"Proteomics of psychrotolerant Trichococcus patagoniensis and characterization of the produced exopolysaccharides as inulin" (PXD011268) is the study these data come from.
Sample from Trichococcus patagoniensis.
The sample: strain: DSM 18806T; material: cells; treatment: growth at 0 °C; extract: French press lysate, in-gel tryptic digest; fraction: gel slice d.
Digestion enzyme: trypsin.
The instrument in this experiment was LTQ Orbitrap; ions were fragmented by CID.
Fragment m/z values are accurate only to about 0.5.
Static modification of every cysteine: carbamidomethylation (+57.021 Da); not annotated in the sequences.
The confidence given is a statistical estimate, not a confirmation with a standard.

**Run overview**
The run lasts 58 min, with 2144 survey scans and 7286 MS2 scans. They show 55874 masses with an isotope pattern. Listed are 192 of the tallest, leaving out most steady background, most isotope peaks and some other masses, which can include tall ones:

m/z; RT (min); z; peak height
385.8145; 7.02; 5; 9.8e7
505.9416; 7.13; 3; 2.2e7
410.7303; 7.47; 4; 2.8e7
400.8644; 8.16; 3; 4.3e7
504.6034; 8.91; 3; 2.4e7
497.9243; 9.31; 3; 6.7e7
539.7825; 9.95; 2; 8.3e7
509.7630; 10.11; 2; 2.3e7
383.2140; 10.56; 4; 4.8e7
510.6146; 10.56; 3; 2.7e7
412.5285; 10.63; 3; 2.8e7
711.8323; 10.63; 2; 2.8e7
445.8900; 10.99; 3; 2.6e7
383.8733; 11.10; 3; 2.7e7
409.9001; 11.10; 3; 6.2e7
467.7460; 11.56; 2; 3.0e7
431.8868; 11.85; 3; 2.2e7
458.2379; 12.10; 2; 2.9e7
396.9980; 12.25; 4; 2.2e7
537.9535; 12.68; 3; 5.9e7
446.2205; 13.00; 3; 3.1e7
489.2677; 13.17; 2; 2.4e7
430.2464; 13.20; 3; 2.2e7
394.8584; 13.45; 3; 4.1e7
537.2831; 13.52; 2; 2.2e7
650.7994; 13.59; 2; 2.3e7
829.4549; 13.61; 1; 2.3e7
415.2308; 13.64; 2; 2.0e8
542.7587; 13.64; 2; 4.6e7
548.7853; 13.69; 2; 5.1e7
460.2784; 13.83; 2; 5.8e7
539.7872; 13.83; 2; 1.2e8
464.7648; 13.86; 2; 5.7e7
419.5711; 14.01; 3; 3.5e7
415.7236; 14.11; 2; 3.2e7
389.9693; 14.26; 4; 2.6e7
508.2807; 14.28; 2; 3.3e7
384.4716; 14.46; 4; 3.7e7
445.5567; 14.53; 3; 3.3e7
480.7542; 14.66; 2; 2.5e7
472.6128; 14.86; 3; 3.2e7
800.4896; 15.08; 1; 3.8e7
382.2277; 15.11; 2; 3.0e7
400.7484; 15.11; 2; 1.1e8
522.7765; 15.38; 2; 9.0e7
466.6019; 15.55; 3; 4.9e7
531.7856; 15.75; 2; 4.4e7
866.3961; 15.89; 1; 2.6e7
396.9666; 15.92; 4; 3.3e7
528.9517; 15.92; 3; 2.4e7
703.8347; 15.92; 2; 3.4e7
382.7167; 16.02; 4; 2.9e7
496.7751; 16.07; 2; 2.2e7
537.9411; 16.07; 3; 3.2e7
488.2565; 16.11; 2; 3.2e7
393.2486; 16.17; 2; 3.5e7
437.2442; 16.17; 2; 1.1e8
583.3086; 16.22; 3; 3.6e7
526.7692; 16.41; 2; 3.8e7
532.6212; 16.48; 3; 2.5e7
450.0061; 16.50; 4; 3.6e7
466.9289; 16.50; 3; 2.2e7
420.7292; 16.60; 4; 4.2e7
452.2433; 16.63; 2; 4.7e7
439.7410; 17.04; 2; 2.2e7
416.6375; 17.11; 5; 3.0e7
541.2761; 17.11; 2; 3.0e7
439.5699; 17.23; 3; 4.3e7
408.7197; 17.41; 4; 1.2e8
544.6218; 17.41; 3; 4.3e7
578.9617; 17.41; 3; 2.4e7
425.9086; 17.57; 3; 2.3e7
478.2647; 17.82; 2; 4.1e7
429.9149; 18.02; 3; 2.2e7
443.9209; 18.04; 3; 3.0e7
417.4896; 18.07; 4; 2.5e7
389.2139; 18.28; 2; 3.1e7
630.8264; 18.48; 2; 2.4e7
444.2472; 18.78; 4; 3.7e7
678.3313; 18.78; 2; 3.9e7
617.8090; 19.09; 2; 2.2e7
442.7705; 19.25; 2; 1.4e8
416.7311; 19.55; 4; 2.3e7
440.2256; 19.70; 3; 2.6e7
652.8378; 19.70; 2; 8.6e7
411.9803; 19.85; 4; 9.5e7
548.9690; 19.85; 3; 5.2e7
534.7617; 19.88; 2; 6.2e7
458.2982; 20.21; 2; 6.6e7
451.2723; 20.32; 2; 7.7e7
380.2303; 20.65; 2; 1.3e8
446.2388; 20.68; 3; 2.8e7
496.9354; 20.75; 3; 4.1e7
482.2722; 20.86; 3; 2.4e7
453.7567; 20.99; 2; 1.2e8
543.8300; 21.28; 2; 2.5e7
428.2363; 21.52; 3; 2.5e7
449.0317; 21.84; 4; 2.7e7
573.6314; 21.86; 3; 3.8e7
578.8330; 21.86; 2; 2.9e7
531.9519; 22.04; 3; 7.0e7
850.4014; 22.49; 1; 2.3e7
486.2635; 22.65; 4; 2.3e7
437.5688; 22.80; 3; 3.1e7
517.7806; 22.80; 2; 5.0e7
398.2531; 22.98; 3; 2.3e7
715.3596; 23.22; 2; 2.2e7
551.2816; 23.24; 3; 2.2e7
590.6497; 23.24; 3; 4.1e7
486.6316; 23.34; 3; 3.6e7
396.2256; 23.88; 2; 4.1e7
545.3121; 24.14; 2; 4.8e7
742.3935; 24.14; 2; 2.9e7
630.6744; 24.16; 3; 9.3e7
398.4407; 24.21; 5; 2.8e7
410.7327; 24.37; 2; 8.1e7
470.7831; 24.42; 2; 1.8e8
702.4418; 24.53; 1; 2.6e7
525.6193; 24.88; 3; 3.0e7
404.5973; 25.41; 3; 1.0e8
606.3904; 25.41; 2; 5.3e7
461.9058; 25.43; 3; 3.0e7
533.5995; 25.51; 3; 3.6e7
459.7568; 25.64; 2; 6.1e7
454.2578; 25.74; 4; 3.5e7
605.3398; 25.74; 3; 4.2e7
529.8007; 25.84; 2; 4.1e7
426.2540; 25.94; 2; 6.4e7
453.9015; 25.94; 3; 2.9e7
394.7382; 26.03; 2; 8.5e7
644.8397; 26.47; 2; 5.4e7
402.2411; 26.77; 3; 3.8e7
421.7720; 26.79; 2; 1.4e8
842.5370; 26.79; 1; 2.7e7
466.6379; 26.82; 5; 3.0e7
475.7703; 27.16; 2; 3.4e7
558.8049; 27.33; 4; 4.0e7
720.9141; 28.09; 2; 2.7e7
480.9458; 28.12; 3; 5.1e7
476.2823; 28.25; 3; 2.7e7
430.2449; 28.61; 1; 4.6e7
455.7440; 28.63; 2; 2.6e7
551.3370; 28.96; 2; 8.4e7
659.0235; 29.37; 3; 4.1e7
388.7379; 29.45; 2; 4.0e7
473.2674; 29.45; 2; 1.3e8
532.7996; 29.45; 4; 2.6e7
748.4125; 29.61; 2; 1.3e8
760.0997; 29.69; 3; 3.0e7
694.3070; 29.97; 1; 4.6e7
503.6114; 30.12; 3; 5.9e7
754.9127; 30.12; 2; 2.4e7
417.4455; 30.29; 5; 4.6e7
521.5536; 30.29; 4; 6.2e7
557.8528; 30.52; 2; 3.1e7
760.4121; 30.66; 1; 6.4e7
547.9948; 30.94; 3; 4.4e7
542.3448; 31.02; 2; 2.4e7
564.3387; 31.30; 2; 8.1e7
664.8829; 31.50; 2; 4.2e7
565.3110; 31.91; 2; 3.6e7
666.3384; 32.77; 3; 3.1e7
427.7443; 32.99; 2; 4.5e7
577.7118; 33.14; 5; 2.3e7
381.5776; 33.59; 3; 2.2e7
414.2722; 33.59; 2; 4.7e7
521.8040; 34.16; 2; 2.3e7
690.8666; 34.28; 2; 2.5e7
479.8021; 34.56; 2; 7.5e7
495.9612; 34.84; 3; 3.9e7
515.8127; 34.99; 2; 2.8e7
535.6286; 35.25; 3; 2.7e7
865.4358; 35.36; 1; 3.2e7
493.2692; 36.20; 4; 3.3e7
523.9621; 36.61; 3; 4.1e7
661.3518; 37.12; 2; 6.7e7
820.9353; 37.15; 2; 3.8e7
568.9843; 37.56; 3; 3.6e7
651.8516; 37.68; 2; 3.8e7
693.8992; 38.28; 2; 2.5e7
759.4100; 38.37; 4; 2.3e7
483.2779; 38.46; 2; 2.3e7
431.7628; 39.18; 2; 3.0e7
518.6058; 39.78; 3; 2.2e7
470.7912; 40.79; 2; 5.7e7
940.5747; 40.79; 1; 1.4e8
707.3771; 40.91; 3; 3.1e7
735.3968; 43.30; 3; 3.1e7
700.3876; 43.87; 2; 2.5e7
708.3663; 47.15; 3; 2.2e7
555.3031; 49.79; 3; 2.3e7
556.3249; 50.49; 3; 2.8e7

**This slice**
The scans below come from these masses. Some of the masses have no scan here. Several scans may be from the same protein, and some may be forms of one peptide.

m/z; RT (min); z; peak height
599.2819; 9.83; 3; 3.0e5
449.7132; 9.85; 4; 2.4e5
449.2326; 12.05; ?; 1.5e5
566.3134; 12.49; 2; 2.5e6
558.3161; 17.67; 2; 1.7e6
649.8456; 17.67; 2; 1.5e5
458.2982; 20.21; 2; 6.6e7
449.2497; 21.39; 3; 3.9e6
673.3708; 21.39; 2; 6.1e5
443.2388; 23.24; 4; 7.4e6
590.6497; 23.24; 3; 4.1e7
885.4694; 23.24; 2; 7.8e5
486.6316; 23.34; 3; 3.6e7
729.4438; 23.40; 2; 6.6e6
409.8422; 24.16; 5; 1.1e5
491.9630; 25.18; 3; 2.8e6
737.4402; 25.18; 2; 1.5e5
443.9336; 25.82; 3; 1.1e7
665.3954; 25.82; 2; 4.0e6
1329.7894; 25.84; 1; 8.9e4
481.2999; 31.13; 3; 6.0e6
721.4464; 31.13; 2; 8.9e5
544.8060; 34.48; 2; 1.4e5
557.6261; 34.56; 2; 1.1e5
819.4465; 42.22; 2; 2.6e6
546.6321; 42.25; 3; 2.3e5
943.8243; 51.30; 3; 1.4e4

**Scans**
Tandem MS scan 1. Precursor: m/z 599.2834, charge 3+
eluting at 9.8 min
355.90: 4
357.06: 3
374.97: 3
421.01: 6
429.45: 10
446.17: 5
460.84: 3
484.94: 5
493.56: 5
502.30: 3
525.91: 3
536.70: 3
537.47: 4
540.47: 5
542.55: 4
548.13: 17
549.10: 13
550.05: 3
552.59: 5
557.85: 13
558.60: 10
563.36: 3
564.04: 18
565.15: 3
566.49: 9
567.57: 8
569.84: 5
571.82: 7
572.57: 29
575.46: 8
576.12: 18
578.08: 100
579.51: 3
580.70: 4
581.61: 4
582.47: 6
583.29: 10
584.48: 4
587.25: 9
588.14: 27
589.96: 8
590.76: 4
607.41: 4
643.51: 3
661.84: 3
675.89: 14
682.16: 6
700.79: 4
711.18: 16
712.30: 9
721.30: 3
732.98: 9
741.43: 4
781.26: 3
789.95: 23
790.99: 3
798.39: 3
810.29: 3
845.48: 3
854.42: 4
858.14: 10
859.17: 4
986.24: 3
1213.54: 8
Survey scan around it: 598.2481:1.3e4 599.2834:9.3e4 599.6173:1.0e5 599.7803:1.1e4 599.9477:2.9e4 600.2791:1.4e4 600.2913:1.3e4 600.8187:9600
Likeliest peptide: RNYNYM(ox)QQVHNNKA
Est. probability: 99%
Close rivals: none in contention
Peak annotations: y4 (446.17), y5 +H (583.29), y7 +QV (810.29), b4 (548.13), b5 +Y (711.18), b6 +M(ox) (858.14), b6++ (429.45), b7 +Q (986.24), b7++ (493.56), b8++ +Q (557.85), b9 +V (1213.54), b9++ (607.41), b10++ +H (675.89), b11++ +N (732.98), b12++ +N (789.95), y5 isotope (584.48), b5 isotope (712.30), b6 isotope (859.17)

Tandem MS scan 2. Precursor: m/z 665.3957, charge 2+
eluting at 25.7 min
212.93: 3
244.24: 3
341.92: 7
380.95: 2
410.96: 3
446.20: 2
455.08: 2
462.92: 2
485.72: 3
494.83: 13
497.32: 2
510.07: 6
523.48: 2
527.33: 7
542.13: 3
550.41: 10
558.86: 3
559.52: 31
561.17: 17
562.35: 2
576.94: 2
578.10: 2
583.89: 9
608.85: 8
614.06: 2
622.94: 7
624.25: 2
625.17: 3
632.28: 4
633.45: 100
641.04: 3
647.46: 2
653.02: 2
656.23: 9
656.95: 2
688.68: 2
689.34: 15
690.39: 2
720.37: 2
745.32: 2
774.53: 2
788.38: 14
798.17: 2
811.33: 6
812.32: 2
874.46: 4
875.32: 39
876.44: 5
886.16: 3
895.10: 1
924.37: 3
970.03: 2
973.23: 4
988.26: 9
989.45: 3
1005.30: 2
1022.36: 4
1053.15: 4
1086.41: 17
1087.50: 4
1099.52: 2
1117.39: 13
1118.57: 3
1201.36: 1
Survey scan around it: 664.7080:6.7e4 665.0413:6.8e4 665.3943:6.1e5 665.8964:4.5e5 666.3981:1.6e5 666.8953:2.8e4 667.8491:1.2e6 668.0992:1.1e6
Likeliest peptide: LVELSVKGM(ox)LPK
Est. probability: 99%
Close rivals: none in contention
Peak annotations: y5 (561.17), y6 +K (689.34), y7 +V (788.38), y8 +S (875.32), y9 +L (988.26), y9++ (494.83), y10 +E (1117.39), y10++ (559.52), y11++ +V (608.85), b2 +LV (212.93), b3 +E (341.92), b5 +LS (542.13), b6 +V (641.04), b9 +KGM(ox) (973.23), b10 +L (1086.41), y10-H2O (1099.52), y10-H2O++ (550.41), prec-H2O++ (656.23), y5 isotope (562.35), y6 isotope (690.39), y8 isotope (876.44), y9 isotope (989.45), b10 isotope (1087.50), y10 isotope (1118.57)

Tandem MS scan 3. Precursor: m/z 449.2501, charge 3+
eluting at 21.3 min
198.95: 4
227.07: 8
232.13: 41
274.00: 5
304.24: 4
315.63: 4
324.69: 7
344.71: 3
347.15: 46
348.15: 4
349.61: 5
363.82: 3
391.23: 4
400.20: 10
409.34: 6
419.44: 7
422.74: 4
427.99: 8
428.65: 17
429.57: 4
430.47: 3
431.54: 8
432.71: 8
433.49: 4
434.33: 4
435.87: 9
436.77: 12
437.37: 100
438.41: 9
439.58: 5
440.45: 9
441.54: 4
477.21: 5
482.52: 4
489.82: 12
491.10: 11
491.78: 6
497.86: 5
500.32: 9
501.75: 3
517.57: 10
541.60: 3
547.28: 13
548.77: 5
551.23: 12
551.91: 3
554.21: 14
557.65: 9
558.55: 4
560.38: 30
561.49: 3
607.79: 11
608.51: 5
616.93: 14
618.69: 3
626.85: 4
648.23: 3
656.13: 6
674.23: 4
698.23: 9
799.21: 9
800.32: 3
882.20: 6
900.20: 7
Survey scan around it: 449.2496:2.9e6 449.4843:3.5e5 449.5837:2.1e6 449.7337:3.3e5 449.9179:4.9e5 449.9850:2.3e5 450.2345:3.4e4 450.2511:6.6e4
Likeliest peptide: ILKDLDTTVDGR
Est. probability: 99%
Close rivals: none in contention
Peak annotations: y2 +GR (232.13), y3 +D (347.15), y5 +TV (547.28), y6 +T (648.23), y6++ (324.69), y10++ (560.38), y11++ +L (616.93), b2 +IL (227.07), b6 (698.23), b6++ (349.61), b7 +T (799.21), b7++ (400.20), b9++ +TV (500.32), b10++ +D (557.65), y10-H2O++ (551.23), y11-H2O++ (607.79), b7 isotope (800.32)

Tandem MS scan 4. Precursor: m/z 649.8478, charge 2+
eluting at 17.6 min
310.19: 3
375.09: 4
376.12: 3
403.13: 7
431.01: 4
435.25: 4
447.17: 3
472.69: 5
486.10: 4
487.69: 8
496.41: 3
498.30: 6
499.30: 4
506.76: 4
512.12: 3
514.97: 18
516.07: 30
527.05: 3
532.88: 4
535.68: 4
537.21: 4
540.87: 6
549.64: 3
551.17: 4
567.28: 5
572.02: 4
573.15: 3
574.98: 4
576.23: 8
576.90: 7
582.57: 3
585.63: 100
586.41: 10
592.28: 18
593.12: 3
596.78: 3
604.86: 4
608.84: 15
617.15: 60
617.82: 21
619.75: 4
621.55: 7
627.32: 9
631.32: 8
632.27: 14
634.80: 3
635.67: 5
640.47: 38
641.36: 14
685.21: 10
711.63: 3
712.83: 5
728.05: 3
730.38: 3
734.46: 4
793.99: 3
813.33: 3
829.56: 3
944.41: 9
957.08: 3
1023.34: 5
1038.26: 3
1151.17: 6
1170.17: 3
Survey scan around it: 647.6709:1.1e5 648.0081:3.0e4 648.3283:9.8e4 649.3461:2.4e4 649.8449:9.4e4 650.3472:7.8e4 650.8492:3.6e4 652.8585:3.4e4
Likeliest peptide: unidentified

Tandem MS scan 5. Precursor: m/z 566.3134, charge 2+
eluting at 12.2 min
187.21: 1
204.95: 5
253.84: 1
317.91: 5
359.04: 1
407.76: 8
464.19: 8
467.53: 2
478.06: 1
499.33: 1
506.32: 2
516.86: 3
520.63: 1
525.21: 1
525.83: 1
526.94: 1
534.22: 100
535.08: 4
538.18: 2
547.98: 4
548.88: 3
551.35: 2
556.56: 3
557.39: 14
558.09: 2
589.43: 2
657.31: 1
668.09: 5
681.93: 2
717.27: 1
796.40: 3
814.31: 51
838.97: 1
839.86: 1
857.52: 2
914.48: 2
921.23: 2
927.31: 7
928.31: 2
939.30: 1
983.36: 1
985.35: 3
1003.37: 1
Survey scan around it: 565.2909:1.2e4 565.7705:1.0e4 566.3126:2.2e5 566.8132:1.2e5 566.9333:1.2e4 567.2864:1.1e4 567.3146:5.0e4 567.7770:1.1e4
Likeliest peptide: GM(ox)LPKNSLGAK
Est. probability: 99%
Close rivals: none in contention
Peak annotations: y8 (814.31), y8++ (407.76), y9 +L (927.31), y9++ (464.19), b2 +GM(ox) (204.95), b3 +L (317.91), b10 (985.35), y8-H2O (796.40), prec-H2O++ (557.39), y9 isotope (928.31)

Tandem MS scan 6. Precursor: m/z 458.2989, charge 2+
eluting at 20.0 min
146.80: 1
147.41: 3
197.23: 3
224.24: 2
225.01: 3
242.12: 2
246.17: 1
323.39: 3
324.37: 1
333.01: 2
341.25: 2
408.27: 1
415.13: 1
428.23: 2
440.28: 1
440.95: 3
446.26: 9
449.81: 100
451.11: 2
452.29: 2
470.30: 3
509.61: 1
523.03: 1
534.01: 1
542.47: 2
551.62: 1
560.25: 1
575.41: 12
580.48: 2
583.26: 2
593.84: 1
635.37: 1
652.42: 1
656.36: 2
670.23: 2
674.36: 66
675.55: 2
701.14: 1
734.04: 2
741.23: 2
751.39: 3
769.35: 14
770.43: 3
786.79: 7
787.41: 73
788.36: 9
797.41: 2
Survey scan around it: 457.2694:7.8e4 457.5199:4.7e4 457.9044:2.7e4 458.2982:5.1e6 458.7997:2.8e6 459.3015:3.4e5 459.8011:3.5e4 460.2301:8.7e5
Likeliest peptide: KLVELSVK
Est. probability: 99%
Close rivals: none in contention
Peak annotations: y2 +VK (246.17), y4 +LS (446.26), y5 +E (575.41), y6 +V (674.36), y7 +L (787.41), b2 +KL (242.12), b3 +V (341.25), b4 +E (470.30), b5 +L (583.26), b6 +S (670.23), b7 +V (769.35), y6-H2O (656.36), b2-NH3 (225.01), b7-H2O (751.39), y6 isotope (675.55), y7 isotope (788.36)

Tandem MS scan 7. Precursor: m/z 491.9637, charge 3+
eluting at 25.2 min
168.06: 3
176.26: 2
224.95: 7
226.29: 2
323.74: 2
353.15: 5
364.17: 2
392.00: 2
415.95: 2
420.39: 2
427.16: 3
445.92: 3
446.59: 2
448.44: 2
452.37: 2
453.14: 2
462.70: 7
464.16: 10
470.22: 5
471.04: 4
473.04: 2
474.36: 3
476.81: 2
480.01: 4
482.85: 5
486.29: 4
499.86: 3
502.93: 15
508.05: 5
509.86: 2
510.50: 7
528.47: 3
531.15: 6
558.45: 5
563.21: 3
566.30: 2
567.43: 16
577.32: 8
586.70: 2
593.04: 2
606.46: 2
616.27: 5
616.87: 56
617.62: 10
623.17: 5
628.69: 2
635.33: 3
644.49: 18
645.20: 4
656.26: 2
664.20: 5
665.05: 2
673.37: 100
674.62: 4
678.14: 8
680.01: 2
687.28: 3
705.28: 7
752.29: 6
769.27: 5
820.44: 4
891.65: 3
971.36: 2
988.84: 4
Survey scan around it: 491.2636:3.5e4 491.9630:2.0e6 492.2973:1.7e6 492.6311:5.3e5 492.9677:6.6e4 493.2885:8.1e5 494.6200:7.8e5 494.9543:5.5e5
Likeliest peptide: KLVELSVKGM(diox)LPK
Est. probability: 90%
Close rivals: none in contention
Peak annotations: y5 (577.32), y6 +K (705.28), y6++ (353.15), y9++ +LSV (502.93), y10++ +E (567.43), y11++ +V (616.87), y12++ +L (673.37), b4 (470.22), b7 +LSV (769.27), b5-NH3 (566.30)

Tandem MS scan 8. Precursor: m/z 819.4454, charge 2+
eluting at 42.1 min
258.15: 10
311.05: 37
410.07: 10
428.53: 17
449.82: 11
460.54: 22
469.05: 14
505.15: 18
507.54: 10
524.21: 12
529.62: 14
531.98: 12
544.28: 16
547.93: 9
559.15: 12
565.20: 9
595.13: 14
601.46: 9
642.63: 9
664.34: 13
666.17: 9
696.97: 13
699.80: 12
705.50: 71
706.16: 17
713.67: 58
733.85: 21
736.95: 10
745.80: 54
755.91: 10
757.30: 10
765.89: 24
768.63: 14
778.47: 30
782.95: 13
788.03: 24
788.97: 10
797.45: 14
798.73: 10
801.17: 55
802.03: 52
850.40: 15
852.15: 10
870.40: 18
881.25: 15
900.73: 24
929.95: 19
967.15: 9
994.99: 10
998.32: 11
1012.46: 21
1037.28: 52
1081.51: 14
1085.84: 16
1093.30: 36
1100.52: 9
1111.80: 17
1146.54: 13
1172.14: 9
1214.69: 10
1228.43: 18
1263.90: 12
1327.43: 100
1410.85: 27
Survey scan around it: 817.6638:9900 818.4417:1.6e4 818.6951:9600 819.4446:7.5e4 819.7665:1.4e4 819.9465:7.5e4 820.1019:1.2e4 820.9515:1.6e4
Likeliest peptide: NLPYIGVLKTEVYE
Est. probability: 99%
Close rivals: none in contention
Peak annotations: y2 +YE (311.05), y3 +V (410.07), y7 (881.25), y9 +GV (1037.28), y12++ +PYI (705.50), b7 (757.30), b8 +L (870.40), b9 +K (998.32), b11 +TE (1228.43), b12 +V (1327.43), b13++ +Y (745.80), b10-H2O (1081.51)

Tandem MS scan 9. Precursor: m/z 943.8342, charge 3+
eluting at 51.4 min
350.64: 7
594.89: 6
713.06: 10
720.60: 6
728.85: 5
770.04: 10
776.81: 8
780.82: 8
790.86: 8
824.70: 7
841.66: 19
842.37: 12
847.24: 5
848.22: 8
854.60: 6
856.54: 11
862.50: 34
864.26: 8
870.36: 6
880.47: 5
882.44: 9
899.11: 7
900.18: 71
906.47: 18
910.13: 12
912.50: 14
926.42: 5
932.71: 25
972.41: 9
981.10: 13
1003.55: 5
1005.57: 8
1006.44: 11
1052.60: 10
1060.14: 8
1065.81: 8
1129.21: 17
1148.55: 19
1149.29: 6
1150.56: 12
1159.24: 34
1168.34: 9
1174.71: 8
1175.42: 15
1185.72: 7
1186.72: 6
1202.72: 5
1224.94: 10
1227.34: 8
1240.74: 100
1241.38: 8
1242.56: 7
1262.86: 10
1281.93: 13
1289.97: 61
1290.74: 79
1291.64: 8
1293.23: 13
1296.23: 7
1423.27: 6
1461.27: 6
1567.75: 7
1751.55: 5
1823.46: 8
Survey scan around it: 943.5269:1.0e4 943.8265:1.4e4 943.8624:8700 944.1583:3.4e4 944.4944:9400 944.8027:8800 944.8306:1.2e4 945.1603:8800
Likeliest peptide: unknown

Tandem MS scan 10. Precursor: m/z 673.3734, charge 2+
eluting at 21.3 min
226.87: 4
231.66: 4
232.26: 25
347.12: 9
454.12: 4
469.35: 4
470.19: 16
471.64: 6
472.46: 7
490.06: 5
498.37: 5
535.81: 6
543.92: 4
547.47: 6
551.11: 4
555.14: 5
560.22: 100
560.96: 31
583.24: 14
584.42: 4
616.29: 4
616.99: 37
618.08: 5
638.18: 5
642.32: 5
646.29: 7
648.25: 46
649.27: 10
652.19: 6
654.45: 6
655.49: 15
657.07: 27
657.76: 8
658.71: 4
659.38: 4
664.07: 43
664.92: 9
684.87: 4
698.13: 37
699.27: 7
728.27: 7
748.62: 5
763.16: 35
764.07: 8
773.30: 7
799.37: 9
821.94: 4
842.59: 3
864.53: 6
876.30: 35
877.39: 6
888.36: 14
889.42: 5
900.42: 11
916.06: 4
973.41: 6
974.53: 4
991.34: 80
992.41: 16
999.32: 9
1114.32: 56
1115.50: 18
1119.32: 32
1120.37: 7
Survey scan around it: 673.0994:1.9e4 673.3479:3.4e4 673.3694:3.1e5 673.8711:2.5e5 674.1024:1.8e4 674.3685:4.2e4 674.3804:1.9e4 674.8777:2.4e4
Same neutral mass as scan 3, at another charge and at about the same time. Recurring here: that scan's b6, b7, y2, y3, y6, y10++ and y11++.
Likeliest peptide: ILKDLDTTVDGR
Est. probability: 99%
Close rivals: none in contention
Peak annotations: y2 +GR (232.26), y3 +D (347.12), y6 +TTV (648.25), y7 +D (763.16), y8 +L (876.30), y9 +D (991.34), y10 +K (1119.32), y10++ (560.22), y11++ +L (616.99), b4 (470.19), b5 +L (583.24), b6 +D (698.13), b7 +T (799.37), b8 +T (900.42), b9 +V (999.32), b10 +D (1114.32), y9-H2O (973.41), a5 (555.14), prec-H2O++ (664.07), b5 isotope (584.42), y6 isotope (649.27), b6 isotope (699.27), y7 isotope (764.07), y8 isotope (877.39), y9-H2O isotope (974.53), y9 isotope (992.41), b10 isotope (1115.50), y10 isotope (1120.37)

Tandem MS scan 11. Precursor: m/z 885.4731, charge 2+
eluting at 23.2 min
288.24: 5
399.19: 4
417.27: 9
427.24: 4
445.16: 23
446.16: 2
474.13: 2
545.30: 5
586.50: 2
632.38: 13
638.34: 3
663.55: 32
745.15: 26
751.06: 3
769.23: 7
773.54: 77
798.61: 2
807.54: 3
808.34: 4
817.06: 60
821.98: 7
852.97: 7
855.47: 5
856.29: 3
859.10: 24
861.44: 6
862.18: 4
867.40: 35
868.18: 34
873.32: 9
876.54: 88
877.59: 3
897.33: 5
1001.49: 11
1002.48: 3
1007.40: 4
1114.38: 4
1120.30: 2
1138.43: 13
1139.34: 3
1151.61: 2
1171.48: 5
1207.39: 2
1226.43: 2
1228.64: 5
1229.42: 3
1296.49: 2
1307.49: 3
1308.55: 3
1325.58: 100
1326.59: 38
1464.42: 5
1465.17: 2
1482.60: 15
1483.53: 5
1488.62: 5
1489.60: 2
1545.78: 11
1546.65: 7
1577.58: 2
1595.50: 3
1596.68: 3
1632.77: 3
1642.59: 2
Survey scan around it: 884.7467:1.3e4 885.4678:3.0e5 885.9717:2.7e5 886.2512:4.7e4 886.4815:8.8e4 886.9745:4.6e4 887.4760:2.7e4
Likeliest peptide: HSGYPGGLKQISAGELR
Est. probability: 99%
Close rivals: none in contention
Peak annotations: y2 +LR (288.24), y3 +E (417.27), y4 +G (474.13), y5 +A (545.30), y6 +S (632.38), y8 +QI (873.32), y9 +K (1001.49), y11 +GL (1171.48), y11++ (586.50), y12 +G (1228.64), y13 +P (1325.58), y13++ (663.55), y14 +Y (1488.62), y15 +G (1545.78), y15++ (773.54), y16 +S (1632.77), y16++ (817.06), b4 (445.16), b8 (769.23), b9 +K (897.33), b11 +QI (1138.43), b13 +SA (1296.49), b15 +GE (1482.60), y3-H2O (399.19), y8-H2O (855.47), y13-NH3 (1308.55), b4-H2O (427.24), b7-H2O (638.34), b10-H2O (1007.40), b16-H2O (1577.58), y7 or y14++ (745.15), prec-H2O++ (876.54), b4 isotope (446.16), y9 isotope (1002.48), b11 isotope (1139.34), y13 isotope (1326.59), b15 isotope (1483.53), y14 isotope (1489.60), y15 isotope (1546.65)

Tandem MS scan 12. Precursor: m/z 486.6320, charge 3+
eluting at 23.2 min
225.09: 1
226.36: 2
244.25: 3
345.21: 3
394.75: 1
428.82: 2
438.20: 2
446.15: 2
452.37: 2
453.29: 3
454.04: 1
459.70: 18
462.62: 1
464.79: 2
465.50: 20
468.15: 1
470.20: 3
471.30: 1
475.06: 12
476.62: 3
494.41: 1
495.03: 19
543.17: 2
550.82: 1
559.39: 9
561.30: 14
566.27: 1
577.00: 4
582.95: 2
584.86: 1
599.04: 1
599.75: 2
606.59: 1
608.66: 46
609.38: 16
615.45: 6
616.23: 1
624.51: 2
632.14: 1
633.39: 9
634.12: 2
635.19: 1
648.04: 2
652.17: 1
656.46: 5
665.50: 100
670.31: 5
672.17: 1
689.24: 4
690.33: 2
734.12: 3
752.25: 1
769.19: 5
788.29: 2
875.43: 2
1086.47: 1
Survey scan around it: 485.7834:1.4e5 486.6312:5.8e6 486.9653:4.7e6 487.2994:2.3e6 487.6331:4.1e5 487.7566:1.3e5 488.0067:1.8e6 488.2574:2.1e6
Compared with scan 2, this peptide measures about 128.10 Da heavier. The peaks in common include scan 2's y5, y6, y7, y8, y9++, y10++ and y11++. Shifted by that mass: scan 2's b3 to 470.20 (b4 here), b5 to 670.31 (b6 here).
Likeliest peptide: KLVELSVKGM(ox)LPK
Est. probability: 99%
Close rivals: none in contention
Peak annotations: y2 +PK (244.25), y5 +GM(ox)L (561.30), y6 +K (689.24), y6++ (345.21), y7 +V (788.29), y8 +S (875.43), y9++ +L (495.03), y10++ +E (559.39), y11++ +V (608.66), y12++ +L (665.50), b4 (470.20), b6 +LS (670.31), b4-NH3 (453.29), b4 isotope (471.30), y6 isotope (690.33)

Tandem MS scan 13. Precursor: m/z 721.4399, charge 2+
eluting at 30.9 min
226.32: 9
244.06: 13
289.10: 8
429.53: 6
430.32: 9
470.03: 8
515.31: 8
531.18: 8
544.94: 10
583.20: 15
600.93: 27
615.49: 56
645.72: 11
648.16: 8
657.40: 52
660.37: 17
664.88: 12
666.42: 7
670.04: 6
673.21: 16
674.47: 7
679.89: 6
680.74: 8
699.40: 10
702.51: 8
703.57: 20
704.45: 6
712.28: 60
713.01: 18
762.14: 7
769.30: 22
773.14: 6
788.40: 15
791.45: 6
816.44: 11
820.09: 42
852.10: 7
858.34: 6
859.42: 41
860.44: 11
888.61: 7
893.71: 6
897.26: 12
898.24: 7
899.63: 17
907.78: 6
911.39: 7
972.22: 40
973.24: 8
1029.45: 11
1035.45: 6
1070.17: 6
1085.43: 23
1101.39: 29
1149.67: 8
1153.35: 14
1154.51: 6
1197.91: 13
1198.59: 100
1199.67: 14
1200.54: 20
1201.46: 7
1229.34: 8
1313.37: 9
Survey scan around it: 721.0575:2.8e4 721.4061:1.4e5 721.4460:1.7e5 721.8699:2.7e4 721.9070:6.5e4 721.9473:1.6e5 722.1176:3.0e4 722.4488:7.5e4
Against scan 12, the neutral mass is about 16.01 Da lighter. Recurring here: that scan's y2. Moved by the same mass, divided by the ion's charge: scan 12's y6 to 673.21, y8 to 859.42, y11++ to 600.93, y12++ to 657.40.
Likeliest peptide: KLVELSVKGMLPK
Est. probability: 90%
Close rivals: none in contention
Peak annotations: y2 +PK (244.06), y6 (673.21), y8 +SV (859.42), y8++ (430.32), y10 +EL (1101.39), y11 +V (1200.54), y11++ (600.93), y12++ +L (657.40), b5 (583.20), b7 +SV (769.30), b8 +K (897.26), b10 +GM (1085.43), b11 +L (1198.59), prec-H2O++ (712.28), y8 isotope (860.44), b8 isotope (898.24), b11 isotope (1199.67), y11 isotope (1201.46)

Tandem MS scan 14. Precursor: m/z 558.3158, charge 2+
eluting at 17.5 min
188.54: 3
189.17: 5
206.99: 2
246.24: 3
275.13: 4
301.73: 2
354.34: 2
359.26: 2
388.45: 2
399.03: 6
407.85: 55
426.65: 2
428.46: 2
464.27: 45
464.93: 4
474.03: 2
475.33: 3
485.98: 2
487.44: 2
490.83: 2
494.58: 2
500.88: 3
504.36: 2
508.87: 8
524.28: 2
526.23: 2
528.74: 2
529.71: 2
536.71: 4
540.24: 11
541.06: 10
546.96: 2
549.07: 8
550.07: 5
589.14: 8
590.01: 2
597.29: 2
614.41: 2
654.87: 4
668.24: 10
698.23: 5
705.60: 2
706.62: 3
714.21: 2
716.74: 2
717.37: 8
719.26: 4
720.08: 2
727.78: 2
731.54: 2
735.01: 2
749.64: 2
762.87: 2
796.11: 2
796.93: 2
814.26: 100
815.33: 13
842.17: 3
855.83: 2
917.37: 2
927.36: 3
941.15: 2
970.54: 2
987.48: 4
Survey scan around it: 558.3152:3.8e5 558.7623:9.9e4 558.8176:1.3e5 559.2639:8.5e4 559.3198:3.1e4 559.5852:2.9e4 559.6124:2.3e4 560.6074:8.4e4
Relative to scan 5, the neutral mass is about 16.00 Da lighter. The peaks in common include that scan's y8, y8++, y9 and y9++.
Likeliest peptide: GMLPKNSLGAK
Est. probability: 99%
Close rivals: none in contention
Peak annotations: y3 +GAK (275.13), y5 +SL (475.33), y6 +N (589.14), y7 +K (717.37), y7++ (359.26), y8 +P (814.26), y8++ (407.85), y9 +L (927.36), y9++ (464.27), y10++ +M (529.71), b4 (399.03), y6 isotope (590.01), y8 isotope (815.33)

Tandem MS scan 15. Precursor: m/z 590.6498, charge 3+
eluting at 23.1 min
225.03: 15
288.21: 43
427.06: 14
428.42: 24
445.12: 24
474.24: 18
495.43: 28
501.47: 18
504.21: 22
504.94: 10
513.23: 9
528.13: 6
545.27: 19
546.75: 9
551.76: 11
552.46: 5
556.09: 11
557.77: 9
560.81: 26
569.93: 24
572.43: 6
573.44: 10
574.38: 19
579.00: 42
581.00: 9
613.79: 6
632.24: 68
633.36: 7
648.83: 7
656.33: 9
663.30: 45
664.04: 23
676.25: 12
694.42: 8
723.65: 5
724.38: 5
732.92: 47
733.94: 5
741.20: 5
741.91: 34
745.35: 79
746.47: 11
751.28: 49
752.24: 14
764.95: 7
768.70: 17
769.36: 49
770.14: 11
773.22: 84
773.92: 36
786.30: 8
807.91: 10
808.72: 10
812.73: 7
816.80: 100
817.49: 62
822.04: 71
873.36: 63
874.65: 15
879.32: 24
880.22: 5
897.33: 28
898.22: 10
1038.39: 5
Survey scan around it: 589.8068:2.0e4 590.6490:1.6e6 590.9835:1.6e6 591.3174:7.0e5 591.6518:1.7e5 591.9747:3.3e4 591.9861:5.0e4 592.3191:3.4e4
The same neutral mass as scan 11, in a different charge state and at about the same time. The peaks in common include that scan's y2, y4, y5, y6, y8, y13++, y15++ and y16++.
Likeliest peptide: HSGYPGGLKQISAGELR
Est. probability: 99%
Close rivals: none in contention
Peak annotations: y2 +LR (288.21), y4 +GE (474.24), y5 +A (545.27), y6 +S (632.24), y7 +I (745.35), y8 +Q (873.36), y9++ +K (501.47), y10++ +L (557.77), y13++ +PGG (663.30), y15++ +GY (773.22), y16++ +S (816.80), b2 +HS (225.03), b4 +GY (445.12), b7 +PGG (656.33), b8 +L (769.36), b9 +K (897.33), b10++ +Q (513.23), b11++ +I (569.93), b12++ +S (613.79), b13++ +A (648.83), b15++ +GE (741.91), y5-NH3 (528.13), b10-H2O++ (504.21), b11-H2O++ (560.81), b15-H2O++ (732.92), b4-H2O or b13-H2O+++ (427.06), y6 isotope (633.36), y7 isotope (746.47), b9 isotope (898.22)

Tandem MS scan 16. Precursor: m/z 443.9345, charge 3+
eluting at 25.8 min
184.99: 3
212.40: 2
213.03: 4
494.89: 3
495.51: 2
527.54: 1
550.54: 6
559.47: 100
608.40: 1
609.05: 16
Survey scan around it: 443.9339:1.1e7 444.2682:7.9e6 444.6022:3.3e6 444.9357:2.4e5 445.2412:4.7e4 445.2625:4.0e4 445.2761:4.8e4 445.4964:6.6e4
The same neutral mass as scan 2, at another charge and at about the same time. Shared peaks include scan 2's b2, y9++, y10++ and y11++.
Likeliest peptide: LVELSVKGM(ox)LPK
Est. probability: 90%
Close rivals: none in contention
Peak annotations: y9++ (494.89), y10++ +E (559.47), y11++ +V (609.05), b2 +LV (213.03), y10-H2O++ (550.54), a2 (184.99)

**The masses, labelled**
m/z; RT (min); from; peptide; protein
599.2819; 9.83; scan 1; RNYNYM(ox)QQVHNNKA; RpiR family transcriptional regulator (A0A2T5IDC1)
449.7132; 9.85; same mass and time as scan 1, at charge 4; RNYNYM(ox)QQVHNNKA; RpiR family transcriptional regulator (A0A2T5IDC1)
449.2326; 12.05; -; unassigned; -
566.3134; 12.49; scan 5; GM(ox)LPKNSLGAK; rplM
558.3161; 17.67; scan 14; GMLPKNSLGAK; rplM
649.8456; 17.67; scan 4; unassigned; -
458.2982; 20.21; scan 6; KLVELSVK; rplM
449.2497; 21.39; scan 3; ILKDLDTTVDGR; Hypoxanthine phosphoribosyltransferase (A0A2T5IP94)
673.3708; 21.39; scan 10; ILKDLDTTVDGR; Hypoxanthine phosphoribosyltransferase (A0A2T5IP94)
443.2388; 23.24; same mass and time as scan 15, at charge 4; HSGYPGGLKQISAGELR; rplM
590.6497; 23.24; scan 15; HSGYPGGLKQISAGELR; rplM
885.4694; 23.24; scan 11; HSGYPGGLKQISAGELR; rplM
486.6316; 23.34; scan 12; KLVELSVKGM(ox)LPK; rplM
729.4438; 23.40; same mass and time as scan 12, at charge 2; KLVELSVKGM(ox)LPK; rplM
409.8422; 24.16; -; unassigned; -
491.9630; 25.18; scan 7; KLVELSVKGM(diox)LPK; rplM
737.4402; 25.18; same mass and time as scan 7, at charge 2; KLVELSVKGM(diox)LPK; rplM
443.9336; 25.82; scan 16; LVELSVKGM(ox)LPK; rplM
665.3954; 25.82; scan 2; LVELSVKGM(ox)LPK; rplM
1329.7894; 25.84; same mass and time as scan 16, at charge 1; LVELSVKGM(ox)LPK; rplM
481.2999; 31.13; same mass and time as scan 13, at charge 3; KLVELSVKGMLPK; rplM
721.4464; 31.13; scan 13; KLVELSVKGMLPK; rplM
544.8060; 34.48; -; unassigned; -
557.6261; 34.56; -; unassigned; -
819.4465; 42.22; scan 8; NLPYIGVLKTEVYE; Hypoxanthine phosphoribosyltransferase (A0A2T5IP94)
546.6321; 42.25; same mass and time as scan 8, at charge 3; NLPYIGVLKTEVYE; Hypoxanthine phosphoribosyltransferase (A0A2T5IP94)
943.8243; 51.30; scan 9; unassigned; -

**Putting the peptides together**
- Scans 2, 5, 6, 7, 11, 12, 13, 14, 15 and 16: 5 peptides of Large ribosomal subunit protein uL13 (rplM, A0A2T5IHD5). These scans cover residues 78-94 and 100-118 of its 147 residues.
- Scans 3, 8 and 10: 2 peptides of Hypoxanthine phosphoribosyltransferase (C8U37_10339, A0A2T5IP94). These scans cover residues 82-93 and 166-179 of its 179 residues.